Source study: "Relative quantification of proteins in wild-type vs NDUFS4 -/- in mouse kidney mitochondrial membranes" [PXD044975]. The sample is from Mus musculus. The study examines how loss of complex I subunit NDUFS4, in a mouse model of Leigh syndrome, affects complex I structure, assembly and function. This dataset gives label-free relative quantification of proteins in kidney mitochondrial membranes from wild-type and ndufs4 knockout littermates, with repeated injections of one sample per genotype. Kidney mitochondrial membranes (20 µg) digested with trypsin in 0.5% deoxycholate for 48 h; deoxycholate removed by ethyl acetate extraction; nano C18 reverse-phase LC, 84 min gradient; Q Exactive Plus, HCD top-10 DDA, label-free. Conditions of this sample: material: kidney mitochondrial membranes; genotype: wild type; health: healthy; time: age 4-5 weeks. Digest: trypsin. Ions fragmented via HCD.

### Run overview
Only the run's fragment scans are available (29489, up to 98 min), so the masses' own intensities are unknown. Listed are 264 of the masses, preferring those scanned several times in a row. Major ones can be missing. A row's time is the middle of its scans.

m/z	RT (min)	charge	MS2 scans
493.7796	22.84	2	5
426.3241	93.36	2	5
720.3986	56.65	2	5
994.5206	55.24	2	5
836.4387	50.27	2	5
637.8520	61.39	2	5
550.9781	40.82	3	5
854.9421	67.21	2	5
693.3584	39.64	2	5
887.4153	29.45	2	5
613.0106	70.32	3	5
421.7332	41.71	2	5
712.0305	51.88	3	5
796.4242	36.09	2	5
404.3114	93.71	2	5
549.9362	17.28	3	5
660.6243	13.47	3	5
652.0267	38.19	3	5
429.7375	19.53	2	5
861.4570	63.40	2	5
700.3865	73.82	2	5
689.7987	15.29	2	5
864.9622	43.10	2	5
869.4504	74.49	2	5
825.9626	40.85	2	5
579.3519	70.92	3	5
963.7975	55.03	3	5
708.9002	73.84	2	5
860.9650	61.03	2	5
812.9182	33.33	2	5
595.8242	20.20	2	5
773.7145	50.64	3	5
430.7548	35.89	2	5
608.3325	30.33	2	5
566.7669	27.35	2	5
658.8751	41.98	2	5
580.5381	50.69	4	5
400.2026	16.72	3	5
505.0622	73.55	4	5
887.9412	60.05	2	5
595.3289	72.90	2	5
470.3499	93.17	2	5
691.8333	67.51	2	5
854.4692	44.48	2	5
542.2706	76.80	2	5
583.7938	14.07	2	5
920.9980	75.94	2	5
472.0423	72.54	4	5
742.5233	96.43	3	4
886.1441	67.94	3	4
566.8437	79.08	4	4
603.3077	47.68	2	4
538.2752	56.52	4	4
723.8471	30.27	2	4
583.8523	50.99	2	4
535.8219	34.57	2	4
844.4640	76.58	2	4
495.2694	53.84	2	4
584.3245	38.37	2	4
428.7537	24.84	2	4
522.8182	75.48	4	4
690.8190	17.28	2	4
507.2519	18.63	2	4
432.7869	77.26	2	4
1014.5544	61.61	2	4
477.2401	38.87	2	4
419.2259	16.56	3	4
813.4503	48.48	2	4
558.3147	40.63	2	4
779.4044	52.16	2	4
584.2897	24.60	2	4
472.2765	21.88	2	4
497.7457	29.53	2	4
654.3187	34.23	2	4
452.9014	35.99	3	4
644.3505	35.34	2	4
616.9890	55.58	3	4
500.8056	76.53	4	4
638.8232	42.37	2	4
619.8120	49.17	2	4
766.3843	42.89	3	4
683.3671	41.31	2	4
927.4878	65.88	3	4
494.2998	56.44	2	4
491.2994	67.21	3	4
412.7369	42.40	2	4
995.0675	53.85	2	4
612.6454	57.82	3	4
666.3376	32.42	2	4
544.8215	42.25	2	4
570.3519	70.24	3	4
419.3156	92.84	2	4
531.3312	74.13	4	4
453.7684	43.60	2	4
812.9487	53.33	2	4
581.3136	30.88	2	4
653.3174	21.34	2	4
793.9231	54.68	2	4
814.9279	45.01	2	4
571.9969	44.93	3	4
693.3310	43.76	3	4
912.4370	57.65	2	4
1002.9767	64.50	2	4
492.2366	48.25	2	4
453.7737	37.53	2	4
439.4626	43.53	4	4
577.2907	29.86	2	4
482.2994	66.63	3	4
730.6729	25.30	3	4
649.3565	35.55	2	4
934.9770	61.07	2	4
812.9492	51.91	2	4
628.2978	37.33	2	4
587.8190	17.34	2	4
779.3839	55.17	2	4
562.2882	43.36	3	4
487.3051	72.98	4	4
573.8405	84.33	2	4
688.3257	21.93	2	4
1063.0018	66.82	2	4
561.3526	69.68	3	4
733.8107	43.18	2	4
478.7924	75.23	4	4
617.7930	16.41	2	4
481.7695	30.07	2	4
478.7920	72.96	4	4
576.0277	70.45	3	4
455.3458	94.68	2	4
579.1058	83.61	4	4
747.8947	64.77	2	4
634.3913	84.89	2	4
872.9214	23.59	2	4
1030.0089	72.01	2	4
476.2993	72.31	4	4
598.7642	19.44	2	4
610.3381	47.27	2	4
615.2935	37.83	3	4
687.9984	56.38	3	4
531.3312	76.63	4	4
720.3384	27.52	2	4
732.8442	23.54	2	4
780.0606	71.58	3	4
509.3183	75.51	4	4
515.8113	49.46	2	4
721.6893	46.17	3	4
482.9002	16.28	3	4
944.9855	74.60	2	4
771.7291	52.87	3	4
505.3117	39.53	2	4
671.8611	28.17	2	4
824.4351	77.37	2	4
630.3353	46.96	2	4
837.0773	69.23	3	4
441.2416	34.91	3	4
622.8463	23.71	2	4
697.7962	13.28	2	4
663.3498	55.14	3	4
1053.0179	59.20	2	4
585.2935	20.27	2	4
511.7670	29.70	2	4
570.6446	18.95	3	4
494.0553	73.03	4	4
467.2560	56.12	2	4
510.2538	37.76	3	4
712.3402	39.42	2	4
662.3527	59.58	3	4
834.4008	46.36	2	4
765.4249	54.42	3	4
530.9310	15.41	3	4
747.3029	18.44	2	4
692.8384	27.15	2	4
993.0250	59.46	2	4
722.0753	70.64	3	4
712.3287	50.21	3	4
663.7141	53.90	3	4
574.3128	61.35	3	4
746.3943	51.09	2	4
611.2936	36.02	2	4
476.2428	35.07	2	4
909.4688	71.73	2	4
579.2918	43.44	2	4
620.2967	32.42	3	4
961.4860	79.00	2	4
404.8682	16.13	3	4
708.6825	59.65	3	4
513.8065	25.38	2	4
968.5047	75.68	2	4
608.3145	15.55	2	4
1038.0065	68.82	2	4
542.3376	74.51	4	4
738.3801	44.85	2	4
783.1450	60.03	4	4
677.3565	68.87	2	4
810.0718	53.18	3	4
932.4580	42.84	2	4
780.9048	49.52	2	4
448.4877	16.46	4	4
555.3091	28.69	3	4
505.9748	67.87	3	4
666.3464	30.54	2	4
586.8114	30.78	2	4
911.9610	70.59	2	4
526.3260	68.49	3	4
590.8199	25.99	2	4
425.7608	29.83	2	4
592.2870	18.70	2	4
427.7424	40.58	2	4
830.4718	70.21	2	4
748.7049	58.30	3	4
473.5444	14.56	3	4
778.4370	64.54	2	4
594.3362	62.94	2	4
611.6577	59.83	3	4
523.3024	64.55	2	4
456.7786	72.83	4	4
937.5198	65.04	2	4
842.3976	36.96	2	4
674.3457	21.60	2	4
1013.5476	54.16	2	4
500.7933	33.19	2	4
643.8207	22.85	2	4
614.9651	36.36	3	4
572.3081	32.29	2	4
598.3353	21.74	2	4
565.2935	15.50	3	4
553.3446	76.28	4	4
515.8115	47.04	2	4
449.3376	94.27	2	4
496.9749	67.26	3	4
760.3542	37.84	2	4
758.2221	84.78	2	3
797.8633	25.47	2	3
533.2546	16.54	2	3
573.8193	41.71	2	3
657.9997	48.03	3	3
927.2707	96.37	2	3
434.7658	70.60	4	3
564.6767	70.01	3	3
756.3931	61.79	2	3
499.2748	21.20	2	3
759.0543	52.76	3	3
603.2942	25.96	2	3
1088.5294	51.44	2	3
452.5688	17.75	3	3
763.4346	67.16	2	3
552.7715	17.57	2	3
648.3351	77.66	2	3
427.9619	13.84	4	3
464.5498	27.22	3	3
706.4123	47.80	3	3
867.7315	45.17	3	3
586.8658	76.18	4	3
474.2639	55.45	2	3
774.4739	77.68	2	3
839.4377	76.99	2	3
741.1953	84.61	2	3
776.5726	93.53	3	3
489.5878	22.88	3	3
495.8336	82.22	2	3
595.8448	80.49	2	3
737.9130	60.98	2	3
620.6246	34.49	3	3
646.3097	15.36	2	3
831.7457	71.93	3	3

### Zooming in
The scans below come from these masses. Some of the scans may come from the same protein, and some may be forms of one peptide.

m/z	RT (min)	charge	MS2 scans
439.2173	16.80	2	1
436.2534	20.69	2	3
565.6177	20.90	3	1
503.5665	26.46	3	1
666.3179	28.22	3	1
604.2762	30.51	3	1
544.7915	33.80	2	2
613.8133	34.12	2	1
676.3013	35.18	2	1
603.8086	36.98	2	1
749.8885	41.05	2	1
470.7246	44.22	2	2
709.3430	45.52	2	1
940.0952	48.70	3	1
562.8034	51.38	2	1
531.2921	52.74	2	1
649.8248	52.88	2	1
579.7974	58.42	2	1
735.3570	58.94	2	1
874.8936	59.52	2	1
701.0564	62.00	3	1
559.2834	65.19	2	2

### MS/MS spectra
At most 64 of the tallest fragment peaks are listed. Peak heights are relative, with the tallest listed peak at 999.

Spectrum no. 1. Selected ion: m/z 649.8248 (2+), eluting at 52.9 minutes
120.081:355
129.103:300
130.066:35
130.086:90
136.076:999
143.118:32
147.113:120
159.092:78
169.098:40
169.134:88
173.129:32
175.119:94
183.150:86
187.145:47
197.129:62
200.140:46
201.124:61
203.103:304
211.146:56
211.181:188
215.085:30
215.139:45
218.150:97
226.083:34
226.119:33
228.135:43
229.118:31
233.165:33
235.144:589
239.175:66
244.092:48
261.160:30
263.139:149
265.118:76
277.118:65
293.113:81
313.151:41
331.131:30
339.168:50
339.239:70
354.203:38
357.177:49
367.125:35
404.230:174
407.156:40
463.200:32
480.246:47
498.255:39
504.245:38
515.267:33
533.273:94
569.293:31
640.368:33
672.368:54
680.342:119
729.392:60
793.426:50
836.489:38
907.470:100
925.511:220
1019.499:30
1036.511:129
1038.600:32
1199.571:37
Putative peptide: VYENLFEWAK
Confidence: near certain, 99%
Alternative assignments: none
Source protein: Peroxisomal acyl-coenzyme A oxidase 1 (Acox1, Q9R0H0)
Labelled peaks: 120.081 -> F immonium, 129.103 -> y1-H2O, 130.086 -> y1-NH3, 136.076 -> Y immonium, 147.113 -> y1, 159.092 -> W immonium, 200.140 -> y2-H2O, 201.124 -> y2-NH3, 218.150 -> y2, 226.083 -> internal EN-H2O, 228.135 -> internal NL, 233.165 -> internal LF-CO, 235.144 -> a2, 244.092 -> internal EN, 261.160 -> internal LF, 263.139 -> b2, 265.118 -> internal YE-CO, 277.118 -> internal FE, 293.113 -> internal YE, 339.168 -> internal ENL-H2O, 357.177 -> internal ENL, 404.230 -> y3, 407.156 -> internal YEN, 463.200 -> internal FEW, 504.245 -> internal ENLF, 515.267 -> y4-H2O, 533.273 -> y4, 680.342 -> y5, 793.426 -> y6, 907.470 -> y7, 1036.511 -> y8, 1199.571 -> y9

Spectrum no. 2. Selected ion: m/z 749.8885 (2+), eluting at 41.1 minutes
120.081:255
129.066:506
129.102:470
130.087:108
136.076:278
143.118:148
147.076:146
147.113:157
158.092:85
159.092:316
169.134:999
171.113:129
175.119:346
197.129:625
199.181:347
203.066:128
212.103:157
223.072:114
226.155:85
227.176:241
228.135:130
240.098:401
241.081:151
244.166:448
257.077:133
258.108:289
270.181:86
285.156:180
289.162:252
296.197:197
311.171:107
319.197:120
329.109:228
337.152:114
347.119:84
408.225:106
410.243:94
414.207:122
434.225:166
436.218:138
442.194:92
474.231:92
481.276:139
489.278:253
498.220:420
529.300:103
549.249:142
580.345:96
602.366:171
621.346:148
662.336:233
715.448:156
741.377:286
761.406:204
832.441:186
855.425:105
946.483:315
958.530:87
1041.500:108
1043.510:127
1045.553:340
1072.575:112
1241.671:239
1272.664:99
Putative peptide: EQPVVNAVIDDATK
Confidence: near certain, 99%
Alternative assignments: none
Source protein: Dihydrolipoyllysine-residue succinyltransferase component of 2-oxoglutarate dehydrogenase complex, mitochondrial (Dlst, Q9D2G2)
Labelled peaks: 129.102 -> y1-H2O, 130.087 -> y1-NH3, 147.113 -> y1, 240.098 -> b2-H2O, 241.081 -> b2-NH3, 258.108 -> b2, 285.156 -> internal VNA, 296.197 -> internal PVV, 319.197 -> y3, 337.152 -> b3-H2O, 410.243 -> internal PVVN, 434.225 -> y4, 436.218 -> b4-H2O, 481.276 -> internal PVVNA, 549.249 -> y5, 580.345 -> internal PVVNAV, 621.346 -> y12++, 662.336 -> y6, 741.377 -> prec-NH3++, 761.406 -> y7, 832.441 -> y8, 946.483 -> y9, 1045.553 -> y10, 1241.671 -> y12

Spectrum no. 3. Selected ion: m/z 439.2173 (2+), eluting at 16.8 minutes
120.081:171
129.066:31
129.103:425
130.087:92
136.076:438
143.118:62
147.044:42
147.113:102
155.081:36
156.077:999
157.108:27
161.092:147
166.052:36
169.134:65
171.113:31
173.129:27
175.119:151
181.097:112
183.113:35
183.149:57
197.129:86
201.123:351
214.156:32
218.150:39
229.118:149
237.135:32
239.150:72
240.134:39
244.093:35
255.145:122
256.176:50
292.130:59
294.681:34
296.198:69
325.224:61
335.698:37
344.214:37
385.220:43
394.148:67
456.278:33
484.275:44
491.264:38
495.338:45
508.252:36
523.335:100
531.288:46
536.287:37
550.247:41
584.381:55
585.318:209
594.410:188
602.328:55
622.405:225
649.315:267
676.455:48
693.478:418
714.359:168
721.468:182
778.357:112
Putative peptide: VEVRPMM(ox)
Confidence: toss-up, 40%
Alternative assignments: VEVRPM(ox)M (long shot, 35%); none of these (long shot, 25%)
Source protein: Dihydrolipoyllysine-residue succinyltransferase component of 2-oxoglutarate dehydrogenase complex, mitochondrial (Dlst, Q9D2G2), if the peptide is right
Labelled peaks (first sequence): 166.052 -> y1, 201.123 -> a2, 229.118 -> b2, 394.148 -> y3, 550.247 -> y4, 585.318 -> y5-CH4SO, 649.315 -> y5, 714.359 -> y6-CH4SO, 778.357 -> y6

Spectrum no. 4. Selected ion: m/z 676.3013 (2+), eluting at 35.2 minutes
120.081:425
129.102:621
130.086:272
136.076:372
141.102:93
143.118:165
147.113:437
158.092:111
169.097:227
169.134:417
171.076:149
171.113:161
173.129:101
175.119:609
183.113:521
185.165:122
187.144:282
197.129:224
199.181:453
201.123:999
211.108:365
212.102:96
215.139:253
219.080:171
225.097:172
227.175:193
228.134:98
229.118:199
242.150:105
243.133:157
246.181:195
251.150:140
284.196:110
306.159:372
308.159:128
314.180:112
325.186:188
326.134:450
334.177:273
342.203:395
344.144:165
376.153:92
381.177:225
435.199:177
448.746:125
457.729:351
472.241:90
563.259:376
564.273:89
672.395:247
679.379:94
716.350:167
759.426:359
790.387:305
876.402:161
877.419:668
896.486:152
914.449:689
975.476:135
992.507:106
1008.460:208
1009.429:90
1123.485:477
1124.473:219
Putative peptide: EVDMSNIQEMR
Confidence: near certain, 99%
Alternative assignments: none
Source protein: Dihydrolipoyllysine-residue succinyltransferase component of 2-oxoglutarate dehydrogenase complex, mitochondrial (Dlst, Q9D2G2)
Labelled peaks: 158.092 -> y1-NH3, 175.119 -> y1, 201.123 -> a2, 211.108 -> b2-H2O, 229.118 -> b2, 306.159 -> y2, 326.134 -> b3-H2O, 344.144 -> b3, 435.199 -> y3, 563.259 -> y4, 790.387 -> y6, 877.419 -> y7, 1008.460 -> y8, 1123.485 -> y9

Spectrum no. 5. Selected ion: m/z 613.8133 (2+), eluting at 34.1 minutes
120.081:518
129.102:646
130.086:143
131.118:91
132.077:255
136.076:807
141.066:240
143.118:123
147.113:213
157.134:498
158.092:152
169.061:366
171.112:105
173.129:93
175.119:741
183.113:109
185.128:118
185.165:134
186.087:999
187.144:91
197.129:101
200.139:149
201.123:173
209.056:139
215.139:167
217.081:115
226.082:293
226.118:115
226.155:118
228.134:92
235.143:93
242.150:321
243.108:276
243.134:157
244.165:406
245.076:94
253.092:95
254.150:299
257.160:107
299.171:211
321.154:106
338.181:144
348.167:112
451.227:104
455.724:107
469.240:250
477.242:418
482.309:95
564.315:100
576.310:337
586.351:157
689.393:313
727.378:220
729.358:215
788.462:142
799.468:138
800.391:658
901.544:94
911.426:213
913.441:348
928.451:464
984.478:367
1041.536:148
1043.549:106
Putative peptide: ANIQADYLYR
Confidence: near certain, 99%
Alternative assignments: none
Source protein: NADH dehydrogenase [ubiquinone] iron-sulfur protein 8, mitochondrial (Ndufs8, Q8K3J1)
Labelled peaks: 136.076 -> Y immonium, 158.092 -> a2, 169.061 -> b2-NH3, 175.119 -> y1, 186.087 -> b2, 299.171 -> b3, 321.154 -> y2-NH3, 338.181 -> y2, 455.724 -> y7-H2O++, 729.358 -> y5, 800.391 -> y6, 911.426 -> y7-NH3, 928.451 -> y7, 1041.536 -> y8

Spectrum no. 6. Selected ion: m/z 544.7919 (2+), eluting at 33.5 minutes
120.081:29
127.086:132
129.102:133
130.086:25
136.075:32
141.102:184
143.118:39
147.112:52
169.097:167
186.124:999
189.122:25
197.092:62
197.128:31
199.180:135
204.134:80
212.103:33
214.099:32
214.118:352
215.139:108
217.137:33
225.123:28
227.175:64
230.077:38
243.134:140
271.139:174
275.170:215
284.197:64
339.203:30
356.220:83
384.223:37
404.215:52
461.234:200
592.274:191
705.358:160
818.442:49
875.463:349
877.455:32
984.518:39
Putative peptide: no peptide assigned

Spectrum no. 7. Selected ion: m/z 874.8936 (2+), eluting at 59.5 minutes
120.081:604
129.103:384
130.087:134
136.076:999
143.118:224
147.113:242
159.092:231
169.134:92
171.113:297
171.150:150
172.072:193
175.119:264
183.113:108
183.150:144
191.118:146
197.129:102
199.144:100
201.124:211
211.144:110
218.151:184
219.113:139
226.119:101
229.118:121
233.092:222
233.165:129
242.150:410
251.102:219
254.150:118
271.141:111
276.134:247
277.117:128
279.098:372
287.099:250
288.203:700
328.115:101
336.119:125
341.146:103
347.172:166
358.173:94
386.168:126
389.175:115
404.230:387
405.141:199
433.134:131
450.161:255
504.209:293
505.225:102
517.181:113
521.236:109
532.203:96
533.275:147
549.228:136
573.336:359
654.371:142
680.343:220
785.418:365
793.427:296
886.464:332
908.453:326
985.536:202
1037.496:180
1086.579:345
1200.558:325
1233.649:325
Against scan 1, the neutral mass is about 450.14 Da heavier. Recurring here: that scan's y1, y2, y3, y4, y5 and y6.
Putative peptide: YDGNVYEN(deam)LFEWAK
Confidence: near certain, 99%
Alternative assignments: none
Source protein: Peroxisomal acyl-coenzyme A oxidase 1 (Acox1, Q9R0H0)
Labelled peaks: 120.081 -> F immonium, 129.103 -> y1-H2O, 130.087 -> y1-NH3, 136.076 -> Y immonium, 147.113 -> y1, 159.092 -> W immonium, 172.072 -> internal GN, 201.124 -> y2-NH3, 218.151 -> y2, 229.118 -> internal N(deam)L, 251.102 -> a2, 271.141 -> internal GNV, 277.117 -> internal FE, 279.098 -> b2, 287.099 -> internal DGN, 336.119 -> b3, 386.168 -> internal DGNV, 404.230 -> y3, 433.134 -> b4-NH3, 450.161 -> b4, 521.236 -> a5, 532.203 -> b5-NH3, 533.275 -> y4, 549.228 -> b5, 680.343 -> y5, 793.427 -> y6, 908.453 -> y7, 1037.496 -> y8, 1200.558 -> y9

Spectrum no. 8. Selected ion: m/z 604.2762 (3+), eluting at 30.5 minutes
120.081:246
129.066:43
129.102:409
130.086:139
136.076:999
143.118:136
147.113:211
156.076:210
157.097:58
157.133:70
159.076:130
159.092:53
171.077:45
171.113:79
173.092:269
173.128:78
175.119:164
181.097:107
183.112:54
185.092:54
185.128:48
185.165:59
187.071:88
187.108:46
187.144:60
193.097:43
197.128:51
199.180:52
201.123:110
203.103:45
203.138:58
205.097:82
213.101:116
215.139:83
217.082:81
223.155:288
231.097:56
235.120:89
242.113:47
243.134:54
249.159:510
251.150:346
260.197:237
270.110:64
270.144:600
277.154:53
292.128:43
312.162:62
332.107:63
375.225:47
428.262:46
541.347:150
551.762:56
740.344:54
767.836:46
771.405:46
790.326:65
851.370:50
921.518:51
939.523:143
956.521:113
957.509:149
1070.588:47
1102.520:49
Putative peptide: YITDDTPHQSYDDLK
Confidence: very likely, 90%
Alternative assignments: none
Source protein: NADPH-dependent 3-keto-steroid reductase Hsd3b4 (Hsd3b4, Q61767)
Labelled peaks: 129.102 -> y1-H2O, 130.086 -> y1-NH3, 136.076 -> Y immonium, 147.113 -> y1, 249.159 -> a2, 260.197 -> y2, 277.154 -> b2, 332.107 -> internal TDD, 375.225 -> y3, 551.762 -> y9++, 740.344 -> y6, 767.836 -> y13++, 851.370 -> y7-NH3, 1102.520 -> y9

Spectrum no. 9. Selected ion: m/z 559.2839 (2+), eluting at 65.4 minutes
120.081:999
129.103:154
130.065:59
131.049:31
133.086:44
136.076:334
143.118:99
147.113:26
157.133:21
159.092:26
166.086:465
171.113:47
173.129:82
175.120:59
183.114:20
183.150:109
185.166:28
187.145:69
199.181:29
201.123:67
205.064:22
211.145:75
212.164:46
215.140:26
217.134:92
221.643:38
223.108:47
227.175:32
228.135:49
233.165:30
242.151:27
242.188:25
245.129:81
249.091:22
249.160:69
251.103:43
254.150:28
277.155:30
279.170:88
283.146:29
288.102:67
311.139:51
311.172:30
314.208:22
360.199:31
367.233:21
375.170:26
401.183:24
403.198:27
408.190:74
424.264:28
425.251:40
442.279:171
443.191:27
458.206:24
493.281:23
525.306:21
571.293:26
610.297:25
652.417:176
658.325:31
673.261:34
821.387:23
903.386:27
Putative peptide: GLGM(ox)TLSYLF
Confidence: near certain, 99%
Alternative assignments: none
Source protein: NADH dehydrogenase [ubiquinone] iron-sulfur protein 8, mitochondrial (Ndufs8, Q8K3J1)
Labelled peaks: 120.081 -> F immonium, 136.076 -> Y immonium, 143.118 -> a2, 166.086 -> y1, 171.113 -> b2, 173.129 -> internal LS-CO, 183.114 -> internal LS-H2O, 187.145 -> internal TL-CO, 201.123 -> internal LS, 205.064 -> internal GM(ox), 215.140 -> internal TL, 223.108 -> internal SY-CO, 228.135 -> b3, 249.091 -> internal M(ox)T, 249.160 -> internal YL-CO, 251.103 -> internal SY, 277.155 -> internal YL, 279.170 -> y2, 311.172 -> b4-CH4SO, 375.170 -> b4, 458.206 -> b5-H2O, 525.306 -> b6-CH4SO, 571.293 -> b6-H2O, 658.325 -> b7-H2O, 821.387 -> b8-H2O

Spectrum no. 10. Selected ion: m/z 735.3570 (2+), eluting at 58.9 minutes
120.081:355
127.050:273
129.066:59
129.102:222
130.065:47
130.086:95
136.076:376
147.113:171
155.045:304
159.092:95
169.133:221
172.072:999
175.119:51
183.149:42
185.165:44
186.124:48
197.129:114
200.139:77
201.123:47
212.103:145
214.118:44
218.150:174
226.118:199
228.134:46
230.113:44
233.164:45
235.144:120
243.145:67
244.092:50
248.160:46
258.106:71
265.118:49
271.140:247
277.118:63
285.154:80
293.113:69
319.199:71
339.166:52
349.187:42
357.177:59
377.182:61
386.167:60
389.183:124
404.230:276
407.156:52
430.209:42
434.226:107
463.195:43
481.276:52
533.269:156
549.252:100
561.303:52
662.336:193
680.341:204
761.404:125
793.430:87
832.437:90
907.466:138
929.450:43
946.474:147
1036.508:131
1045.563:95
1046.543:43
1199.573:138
Compared with scan 1, the neutral mass is about 171.06 Da heavier. Shared peaks include scan 1's y2, y3, y4, y5, y6, y7, y8 and y9.
Putative peptide: GNVYENLFEWAK
Confidence: near certain, 99%
Alternative assignments: none
Source protein: Peroxisomal acyl-coenzyme A oxidase 1 (Acox1, Q9R0H0)
Labelled peaks: 120.081 -> F immonium, 129.102 -> y1-H2O, 130.086 -> y1-NH3, 136.076 -> Y immonium, 147.113 -> y1, 155.045 -> b2-NH3, 159.092 -> W immonium, 172.072 -> b2, 186.124 -> internal NV-CO, 200.139 -> y2-H2O, 201.123 -> y2-NH3, 214.118 -> internal NV, 218.150 -> y2, 228.134 -> internal NL, 243.145 -> a3, 244.092 -> internal EN, 265.118 -> internal YE-CO, 271.140 -> b3, 277.118 -> internal FE, 293.113 -> internal YE, 339.166 -> internal ENL-H2O, 357.177 -> internal ENL, 377.182 -> internal NVY, 404.230 -> y3, 407.156 -> internal YEN, 463.195 -> internal FEW, 533.269 -> y4, 662.336 -> y5-H2O, 680.341 -> y5, 793.430 -> y6, 907.466 -> y7, 1036.508 -> y8, 1199.573 -> y9

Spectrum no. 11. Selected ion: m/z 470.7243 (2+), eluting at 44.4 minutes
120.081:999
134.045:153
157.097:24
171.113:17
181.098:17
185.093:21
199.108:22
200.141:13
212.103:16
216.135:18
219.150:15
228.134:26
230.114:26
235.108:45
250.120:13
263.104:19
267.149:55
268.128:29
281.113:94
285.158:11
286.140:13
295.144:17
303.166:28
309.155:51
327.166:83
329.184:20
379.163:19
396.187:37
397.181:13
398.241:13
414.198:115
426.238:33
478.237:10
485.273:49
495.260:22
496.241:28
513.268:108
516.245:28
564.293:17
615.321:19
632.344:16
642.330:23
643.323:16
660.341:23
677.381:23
Putative peptide: GIGGIFDFD
Confidence: toss-up, 40%
Alternative assignments: GIGGIFFDD (long shot, 10%); none of these (toss-up, 50%)
Labelled peaks (first sequence): 120.081 -> F immonium, 134.045 -> y1, 171.113 -> b2, 200.141 -> a3, 228.134 -> b3, 263.104 -> y2-H2O, 281.113 -> y2, 285.158 -> b4, 398.241 -> b5, 632.344 -> a7, 642.330 -> b7-H2O, 660.341 -> b7

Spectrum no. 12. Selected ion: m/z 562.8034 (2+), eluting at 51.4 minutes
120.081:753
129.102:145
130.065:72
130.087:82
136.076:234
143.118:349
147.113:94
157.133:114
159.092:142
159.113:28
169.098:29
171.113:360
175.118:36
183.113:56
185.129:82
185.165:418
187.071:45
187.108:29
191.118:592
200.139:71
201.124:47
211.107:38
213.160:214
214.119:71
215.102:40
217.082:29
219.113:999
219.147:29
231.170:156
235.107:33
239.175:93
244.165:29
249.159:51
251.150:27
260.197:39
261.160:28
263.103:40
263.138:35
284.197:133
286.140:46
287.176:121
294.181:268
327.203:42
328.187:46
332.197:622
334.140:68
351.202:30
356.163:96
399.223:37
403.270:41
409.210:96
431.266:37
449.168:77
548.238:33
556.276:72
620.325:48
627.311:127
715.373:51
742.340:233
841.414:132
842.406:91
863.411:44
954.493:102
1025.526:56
Putative peptide: VALVDAFDFK
Confidence: near certain, 99%
Alternative assignments: none
Source protein: Peroxisomal acyl-coenzyme A oxidase 1 (Acox1, Q9R0H0)
Labelled peaks: 120.081 -> F immonium, 129.102 -> y1-H2O, 130.087 -> y1-NH3, 143.118 -> a2, 147.113 -> y1, 171.113 -> b2, 284.197 -> b3, 286.140 -> internal VDA, 294.181 -> y2, 328.187 -> internal LVD, 334.140 -> internal DAF, 399.223 -> internal ALVD, 409.210 -> y3, 449.168 -> internal DAFD, 556.276 -> y4, 627.311 -> y5, 742.340 -> y6, 841.414 -> y7, 954.493 -> y8, 1025.526 -> y9

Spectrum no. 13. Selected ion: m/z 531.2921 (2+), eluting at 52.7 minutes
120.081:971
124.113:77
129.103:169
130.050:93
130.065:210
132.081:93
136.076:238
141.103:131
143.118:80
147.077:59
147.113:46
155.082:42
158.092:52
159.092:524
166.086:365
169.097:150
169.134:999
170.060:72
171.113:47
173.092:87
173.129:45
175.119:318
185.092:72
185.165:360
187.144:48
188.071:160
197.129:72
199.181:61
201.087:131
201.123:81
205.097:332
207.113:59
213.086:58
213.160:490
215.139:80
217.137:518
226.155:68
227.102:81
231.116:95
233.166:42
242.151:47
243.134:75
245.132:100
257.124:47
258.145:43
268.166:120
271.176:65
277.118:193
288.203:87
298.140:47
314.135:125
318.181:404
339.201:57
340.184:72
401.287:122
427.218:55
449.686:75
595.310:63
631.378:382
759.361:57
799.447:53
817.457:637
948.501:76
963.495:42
Putative peptide: LMWTELIR
Confidence: near certain, 99%
Alternative assignments: none
Source protein: NADH dehydrogenase [ubiquinone] iron-sulfur protein 8, mitochondrial (Ndufs8, Q8K3J1)
Labelled peaks: 158.092 -> y1-NH3, 159.092 -> W immonium, 175.119 -> y1, 217.137 -> a2, 245.132 -> b2, 271.176 -> y2-NH3, 288.203 -> y2, 401.287 -> y3, 631.378 -> y5, 799.447 -> y6-H2O, 817.457 -> y6, 948.501 -> y7

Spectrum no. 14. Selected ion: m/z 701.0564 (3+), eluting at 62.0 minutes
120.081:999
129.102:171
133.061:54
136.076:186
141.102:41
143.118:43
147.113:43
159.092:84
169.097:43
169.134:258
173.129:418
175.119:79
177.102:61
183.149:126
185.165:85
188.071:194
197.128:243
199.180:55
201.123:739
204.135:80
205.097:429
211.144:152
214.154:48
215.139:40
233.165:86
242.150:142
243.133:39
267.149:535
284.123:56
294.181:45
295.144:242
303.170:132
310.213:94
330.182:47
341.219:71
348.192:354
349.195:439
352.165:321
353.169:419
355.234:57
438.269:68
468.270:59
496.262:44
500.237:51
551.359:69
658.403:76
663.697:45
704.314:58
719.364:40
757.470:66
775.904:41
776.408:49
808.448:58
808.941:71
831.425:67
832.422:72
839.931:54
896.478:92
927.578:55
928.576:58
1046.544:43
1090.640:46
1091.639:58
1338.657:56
Putative peptide: IPVIQIVYETLKDQQEGK
Confidence: very likely, 90%
Alternative assignments: none
Source protein: ATP-dependent RNA helicase DDX1 (Ddx1, Q91VR5)
Labelled peaks: 129.102 -> y1-H2O, 136.076 -> Y immonium, 147.113 -> y1, 183.149 -> a2, 204.135 -> y2, 211.144 -> b2, 310.213 -> b3, 551.359 -> b5, 704.314 -> y6, 719.364 -> y12++, 775.904 -> y13++, 776.408 -> y13++ M+1, 831.425 -> y14-NH3++, 832.422 -> y7, 839.931 -> y14++, 896.478 -> y15++, 1046.544 -> y9, 1338.657 -> y11

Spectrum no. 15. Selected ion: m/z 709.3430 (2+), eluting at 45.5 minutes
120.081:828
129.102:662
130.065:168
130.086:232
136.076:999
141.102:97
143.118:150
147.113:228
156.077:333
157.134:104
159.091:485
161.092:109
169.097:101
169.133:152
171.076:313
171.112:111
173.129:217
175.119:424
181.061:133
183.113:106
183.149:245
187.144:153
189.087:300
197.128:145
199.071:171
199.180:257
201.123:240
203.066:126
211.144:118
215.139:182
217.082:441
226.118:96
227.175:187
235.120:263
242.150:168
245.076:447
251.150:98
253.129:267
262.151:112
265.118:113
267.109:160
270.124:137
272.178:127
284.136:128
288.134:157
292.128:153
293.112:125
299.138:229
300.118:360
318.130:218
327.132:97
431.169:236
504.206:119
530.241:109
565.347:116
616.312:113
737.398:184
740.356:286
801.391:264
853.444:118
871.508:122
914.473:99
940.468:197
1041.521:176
Putative peptide: TSEWIGTLVM(ox)QH
Confidence: near certain, 99%
Alternative assignments: none
Source protein: NADPH-dependent 3-keto-steroid reductase Hsd3b4 (Hsd3b4, Q61767)
Labelled peaks: 156.077 -> y1, 159.091 -> W immonium, 161.092 -> a2, 171.076 -> b2-H2O, 189.087 -> b2, 267.109 -> y2-NH3, 284.136 -> y2, 300.118 -> b3-H2O, 318.130 -> b3, 431.169 -> y3, 504.206 -> b4, 530.241 -> y4, 737.398 -> y7-CH4SO, 801.391 -> y7, 914.473 -> y8

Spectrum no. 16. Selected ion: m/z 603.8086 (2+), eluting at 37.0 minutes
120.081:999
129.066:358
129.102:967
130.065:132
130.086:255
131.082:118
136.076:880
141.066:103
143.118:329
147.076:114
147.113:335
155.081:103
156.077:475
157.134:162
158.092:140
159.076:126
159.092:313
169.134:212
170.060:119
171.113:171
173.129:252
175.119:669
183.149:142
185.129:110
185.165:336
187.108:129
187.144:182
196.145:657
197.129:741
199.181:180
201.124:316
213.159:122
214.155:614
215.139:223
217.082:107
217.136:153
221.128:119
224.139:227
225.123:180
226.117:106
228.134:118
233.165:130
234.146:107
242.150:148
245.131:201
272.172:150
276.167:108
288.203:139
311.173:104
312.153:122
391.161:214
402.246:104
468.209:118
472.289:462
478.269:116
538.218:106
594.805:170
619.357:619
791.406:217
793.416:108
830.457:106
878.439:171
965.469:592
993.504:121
Putative peptide: QISSGDFPSLR
Confidence: near certain, 99%
Alternative assignments: none
Source protein: EH domain-containing protein 1 (Ehd1, Q9WVK4)
Labelled peaks: 120.081 -> F immonium, 158.092 -> y1-NH3, 175.119 -> y1, 214.155 -> a2, 224.139 -> b2-H2O, 225.123 -> b2-NH3, 242.150 -> b2, 288.203 -> y2, 311.173 -> b3-H2O, 312.153 -> b3-NH3, 472.289 -> y4, 594.805 -> prec-H2O++, 619.357 -> y5, 791.406 -> y7, 878.439 -> y8, 965.469 -> y9

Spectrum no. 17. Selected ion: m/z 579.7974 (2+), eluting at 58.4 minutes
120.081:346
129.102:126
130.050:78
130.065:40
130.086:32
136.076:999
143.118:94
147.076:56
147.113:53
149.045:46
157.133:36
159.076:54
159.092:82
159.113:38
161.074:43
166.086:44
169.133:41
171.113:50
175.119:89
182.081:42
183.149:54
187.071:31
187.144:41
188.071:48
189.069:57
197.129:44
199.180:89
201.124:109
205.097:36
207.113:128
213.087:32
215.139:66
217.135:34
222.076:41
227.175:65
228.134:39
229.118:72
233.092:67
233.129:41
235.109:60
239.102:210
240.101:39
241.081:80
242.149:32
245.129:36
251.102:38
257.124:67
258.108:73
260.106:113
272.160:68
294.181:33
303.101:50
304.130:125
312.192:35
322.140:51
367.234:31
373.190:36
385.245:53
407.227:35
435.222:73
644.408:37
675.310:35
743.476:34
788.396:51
Putative peptide: YSALIIGMAYG
Confidence: toss-up, 60%
Alternative assignments: none of these (toss-up, 40%)
Source protein: ATP synthase F(0) complex subunit e, mitochondrial (Atp5me, Q06185), if the peptide is right
Labelled peaks: 136.076 -> Y immonium, 233.092 -> b2-H2O, 239.102 -> y2, 251.102 -> b2, 260.106 -> internal GMA, 272.160 -> internal SAL, 304.130 -> b3-H2O, 322.140 -> b3, 373.190 -> internal IGMA, 385.245 -> internal SALI, 407.227 -> a4, 435.222 -> b4

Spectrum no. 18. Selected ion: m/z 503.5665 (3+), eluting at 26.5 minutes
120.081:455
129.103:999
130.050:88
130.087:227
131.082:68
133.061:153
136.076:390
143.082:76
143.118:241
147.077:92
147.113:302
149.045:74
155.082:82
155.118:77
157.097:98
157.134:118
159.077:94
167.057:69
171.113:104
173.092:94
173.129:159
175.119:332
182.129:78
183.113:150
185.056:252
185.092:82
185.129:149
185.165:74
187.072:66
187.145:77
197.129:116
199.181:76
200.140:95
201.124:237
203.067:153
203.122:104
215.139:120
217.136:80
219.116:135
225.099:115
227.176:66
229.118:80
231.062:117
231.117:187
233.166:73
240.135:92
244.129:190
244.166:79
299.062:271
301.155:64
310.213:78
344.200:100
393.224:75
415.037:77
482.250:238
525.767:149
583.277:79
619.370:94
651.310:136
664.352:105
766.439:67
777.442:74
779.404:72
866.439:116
Putative peptide: DDLDSPSKEEAFR
Confidence: near certain, 99%
Alternative assignments: none
Source protein: Oxygen-dependent coproporphyrinogen-III oxidase, mitochondrial (Cpox, P36552)
Labelled peaks: 120.081 -> F immonium, 175.119 -> y1, 203.067 -> a2, 231.062 -> b2, 393.224 -> y3, 482.250 -> y8++, 525.767 -> y9++, 583.277 -> y10++, 651.310 -> y5, 779.404 -> y6, 866.439 -> y7

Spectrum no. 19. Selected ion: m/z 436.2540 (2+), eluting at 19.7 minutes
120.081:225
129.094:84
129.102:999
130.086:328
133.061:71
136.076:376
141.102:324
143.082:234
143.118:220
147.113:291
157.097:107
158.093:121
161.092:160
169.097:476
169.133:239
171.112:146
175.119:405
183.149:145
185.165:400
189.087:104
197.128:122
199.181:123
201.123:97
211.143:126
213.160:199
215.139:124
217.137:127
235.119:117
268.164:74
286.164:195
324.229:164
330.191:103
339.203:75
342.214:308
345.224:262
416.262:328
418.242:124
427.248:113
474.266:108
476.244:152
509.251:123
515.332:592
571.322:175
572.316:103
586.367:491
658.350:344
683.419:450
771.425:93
Putative peptide: STPAVALGR
Confidence: near certain, 99%
Alternative assignments: none
Source protein: Enoyl-CoA hydratase domain-containing protein 3, mitochondrial (Echdc3, Q9D7J9)
Labelled peaks: 158.093 -> y1-NH3, 161.092 -> a2, 175.119 -> y1, 189.087 -> b2, 268.164 -> internal PAV, 339.203 -> internal PAVA, 342.214 -> y7++, 345.224 -> y3, 416.262 -> y4, 427.248 -> prec-H2O++, 515.332 -> y5, 586.367 -> y6, 683.419 -> y7

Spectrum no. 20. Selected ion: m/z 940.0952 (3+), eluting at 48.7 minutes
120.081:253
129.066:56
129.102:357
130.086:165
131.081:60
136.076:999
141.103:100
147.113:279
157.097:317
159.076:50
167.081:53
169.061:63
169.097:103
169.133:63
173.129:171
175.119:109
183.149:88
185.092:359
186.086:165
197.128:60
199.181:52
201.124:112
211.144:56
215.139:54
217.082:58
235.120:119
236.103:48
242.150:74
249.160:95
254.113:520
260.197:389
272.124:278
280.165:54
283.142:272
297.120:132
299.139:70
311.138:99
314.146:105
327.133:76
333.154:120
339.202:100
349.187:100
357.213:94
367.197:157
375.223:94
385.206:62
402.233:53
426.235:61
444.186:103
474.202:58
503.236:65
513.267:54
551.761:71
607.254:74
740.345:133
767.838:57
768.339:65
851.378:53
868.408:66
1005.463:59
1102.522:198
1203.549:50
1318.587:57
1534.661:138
Against scan 8, the neutral mass is about 1007.46 Da heavier. Recurring here: that scan's y1, y2, y3, y6, y9, y9++ and y13++.
Putative peptide: SPSIQGQFYYITDDTPHQSYDDLK
Confidence: near certain, 99%
Alternative assignments: none
Source protein: NADPH-dependent 3-keto-steroid reductase Hsd3b4 (Hsd3b4, Q61767)
Labelled peaks: 120.081 -> F immonium, 129.102 -> y1-H2O, 130.086 -> y1-NH3, 136.076 -> Y immonium, 147.113 -> y1, 157.097 -> a2, 167.081 -> b2-H2O, 173.129 -> internal SI-CO, 185.092 -> b2, 186.086 -> internal QG, 197.128 -> internal IT-H2O, 201.124 -> internal SI, 215.139 -> internal IT, 217.082 -> internal TD, 235.120 -> internal PH, 242.150 -> internal IQ, 254.113 -> b3-H2O, 260.197 -> y2, 272.124 -> b3, 283.142 -> internal FY-CO, 299.139 -> internal YY-CO, 311.138 -> internal FY, 314.146 -> internal QGQ, 327.133 -> internal YY, 333.154 -> internal GQF, 357.213 -> y3-H2O, 367.197 -> b4-H2O, 375.223 -> y3, 385.206 -> b4, 426.235 -> internal PSIQ, 474.202 -> internal FYY, 503.236 -> y8++, 513.267 -> b5, 551.761 -> y9++, 740.345 -> y6, 767.838 -> y13++, 768.339 -> y13++ M+1, 851.378 -> y7-NH3, 868.408 -> y7, 1005.463 -> y8, 1102.522 -> y9, 1318.587 -> y11, 1534.661 -> y13

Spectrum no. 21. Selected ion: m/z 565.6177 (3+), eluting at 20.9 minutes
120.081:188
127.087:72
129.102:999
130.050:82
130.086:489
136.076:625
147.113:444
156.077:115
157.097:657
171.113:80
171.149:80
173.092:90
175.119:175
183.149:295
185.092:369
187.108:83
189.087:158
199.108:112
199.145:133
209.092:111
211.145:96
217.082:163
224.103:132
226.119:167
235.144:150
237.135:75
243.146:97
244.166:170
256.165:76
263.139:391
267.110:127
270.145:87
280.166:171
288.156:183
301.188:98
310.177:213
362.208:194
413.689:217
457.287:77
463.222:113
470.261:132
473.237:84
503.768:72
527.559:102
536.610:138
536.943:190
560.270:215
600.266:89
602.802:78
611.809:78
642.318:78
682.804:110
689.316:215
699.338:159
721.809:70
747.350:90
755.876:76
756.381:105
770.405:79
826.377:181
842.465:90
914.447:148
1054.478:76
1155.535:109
Putative peptide: SPLNKTEVHESYYK
Confidence: near certain, 99%
Alternative assignments: none
Source protein: Peroxisomal acyl-coenzyme A oxidase 1 (Acox1, Q9R0H0)
Labelled peaks: 129.102 -> y1-H2O, 130.086 -> y1-NH3, 136.076 -> Y immonium, 147.113 -> y1, 157.097 -> a2, 183.149 -> internal PL-CO, 185.092 -> b2, 189.087 -> internal ES-CO, 211.145 -> internal PL, 217.082 -> internal ES, 237.135 -> internal VH, 243.146 -> internal NK, 267.110 -> internal HE, 280.166 -> b3-H2O, 310.177 -> y2, 413.689 -> y6++, 463.222 -> y7++, 473.237 -> y3, 503.768 -> b9++, 536.610 -> y13+++, 536.943 -> y13+++ M+1, 560.270 -> y4, 602.802 -> b11-H2O++, 611.809 -> b11++, 642.318 -> y10++, 689.316 -> y5, 699.338 -> y11++, 755.876 -> y12++, 756.381 -> y12++ M+1, 770.405 -> b7, 826.377 -> y6, 1054.478 -> y8, 1155.535 -> y9

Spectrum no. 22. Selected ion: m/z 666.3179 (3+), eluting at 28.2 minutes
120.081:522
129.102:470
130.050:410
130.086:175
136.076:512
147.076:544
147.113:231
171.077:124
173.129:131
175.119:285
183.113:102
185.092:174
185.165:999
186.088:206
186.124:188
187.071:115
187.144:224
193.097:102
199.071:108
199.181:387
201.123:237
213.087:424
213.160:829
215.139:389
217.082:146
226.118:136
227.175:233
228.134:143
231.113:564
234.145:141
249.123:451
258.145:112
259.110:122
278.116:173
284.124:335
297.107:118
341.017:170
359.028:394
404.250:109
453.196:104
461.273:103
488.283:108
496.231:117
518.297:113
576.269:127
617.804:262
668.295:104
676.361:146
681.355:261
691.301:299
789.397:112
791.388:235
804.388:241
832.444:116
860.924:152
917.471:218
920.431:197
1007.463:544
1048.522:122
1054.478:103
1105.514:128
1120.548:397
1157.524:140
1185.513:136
Putative peptide: EFSTETHEELLYNKEK
Confidence: likely, 80%
Alternative assignments: none of these (long shot, 20%)
Source protein: NADH dehydrogenase [ubiquinone] iron-sulfur protein 8, mitochondrial (Ndufs8, Q8K3J1), if the peptide is right
Labelled peaks: 120.081 -> F immonium, 129.102 -> y1-H2O, 130.086 -> y1-NH3, 136.076 -> Y immonium, 147.113 -> y1, 249.123 -> a2, 258.145 -> y2-H2O, 259.110 -> b2-H2O, 404.250 -> y3, 518.297 -> y4, 681.355 -> y5, 860.924 -> y14++, 1185.513 -> b10-H2O

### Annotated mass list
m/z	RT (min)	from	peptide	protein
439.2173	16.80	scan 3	VEVRPMM(ox) (only a guess)	Dlst, if the peptide is right
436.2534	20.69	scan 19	STPAVALGR	Echdc3
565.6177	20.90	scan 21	SPLNKTEVHESYYK	Acox1
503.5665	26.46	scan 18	DDLDSPSKEEAFR	Cpox
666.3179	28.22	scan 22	EFSTETHEELLYNKEK (uncertain)	Ndufs8, if the peptide is right
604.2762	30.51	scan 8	YITDDTPHQSYDDLK	Hsd3b4
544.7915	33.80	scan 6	no label	-
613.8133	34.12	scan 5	ANIQADYLYR	Ndufs8
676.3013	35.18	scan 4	EVDMSNIQEMR	Dlst
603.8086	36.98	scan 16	QISSGDFPSLR	Ehd1
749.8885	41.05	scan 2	EQPVVNAVIDDATK	Dlst
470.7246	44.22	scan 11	GIGGIFDFD (only a guess)	-
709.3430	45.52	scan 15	TSEWIGTLVM(ox)QH	Hsd3b4
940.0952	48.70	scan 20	SPSIQGQFYYITDDTPHQSYDDLK	Hsd3b4
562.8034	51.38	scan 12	VALVDAFDFK	Acox1
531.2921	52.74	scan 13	LMWTELIR	Ndufs8
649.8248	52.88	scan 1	VYENLFEWAK	Acox1
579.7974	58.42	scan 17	YSALIIGMAYG (uncertain)	Atp5me, if the peptide is right
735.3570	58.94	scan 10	GNVYENLFEWAK	Acox1
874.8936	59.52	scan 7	YDGNVYEN(deam)LFEWAK	Acox1
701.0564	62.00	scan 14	IPVIQIVYETLKDQQEGK	Ddx1
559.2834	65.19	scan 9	GLGM(ox)TLSYLF	Ndufs8

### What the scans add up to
- Scans 1, 7, 10, 12 and 21: 5 peptides of Peroxisomal acyl-coenzyme A oxidase 1 (Acox1, Q9R0H0). These scans cover residues 604-613, 624-637 and 639-652 of its 661 residues.
- Scans 2 and 4: 2 peptides of Dihydrolipoyllysine-residue succinyltransferase component of 2-oxoglutarate dehydrogenase complex, mitochondrial (Dlst, Q9D2G2). These scans cover residues 254-264 and 295-308 of its 454 residues. Scan 3 may belong here too.
- Scans 5, 9 and 13: 3 peptides of NADH dehydrogenase [ubiquinone] iron-sulfur protein 8, mitochondrial (Ndufs8, Q8K3J1). These scans cover residues 61-78 and 203-212 of its 212 residues. Scan 22 may belong here too.
- Scans 8, 15 and 20: 3 peptides of NADPH-dependent 3-keto-steroid reductase Hsd3b4 (Hsd3b4, Q61767). These scans cover residues 246-269 and 353-364 of its 373 residues.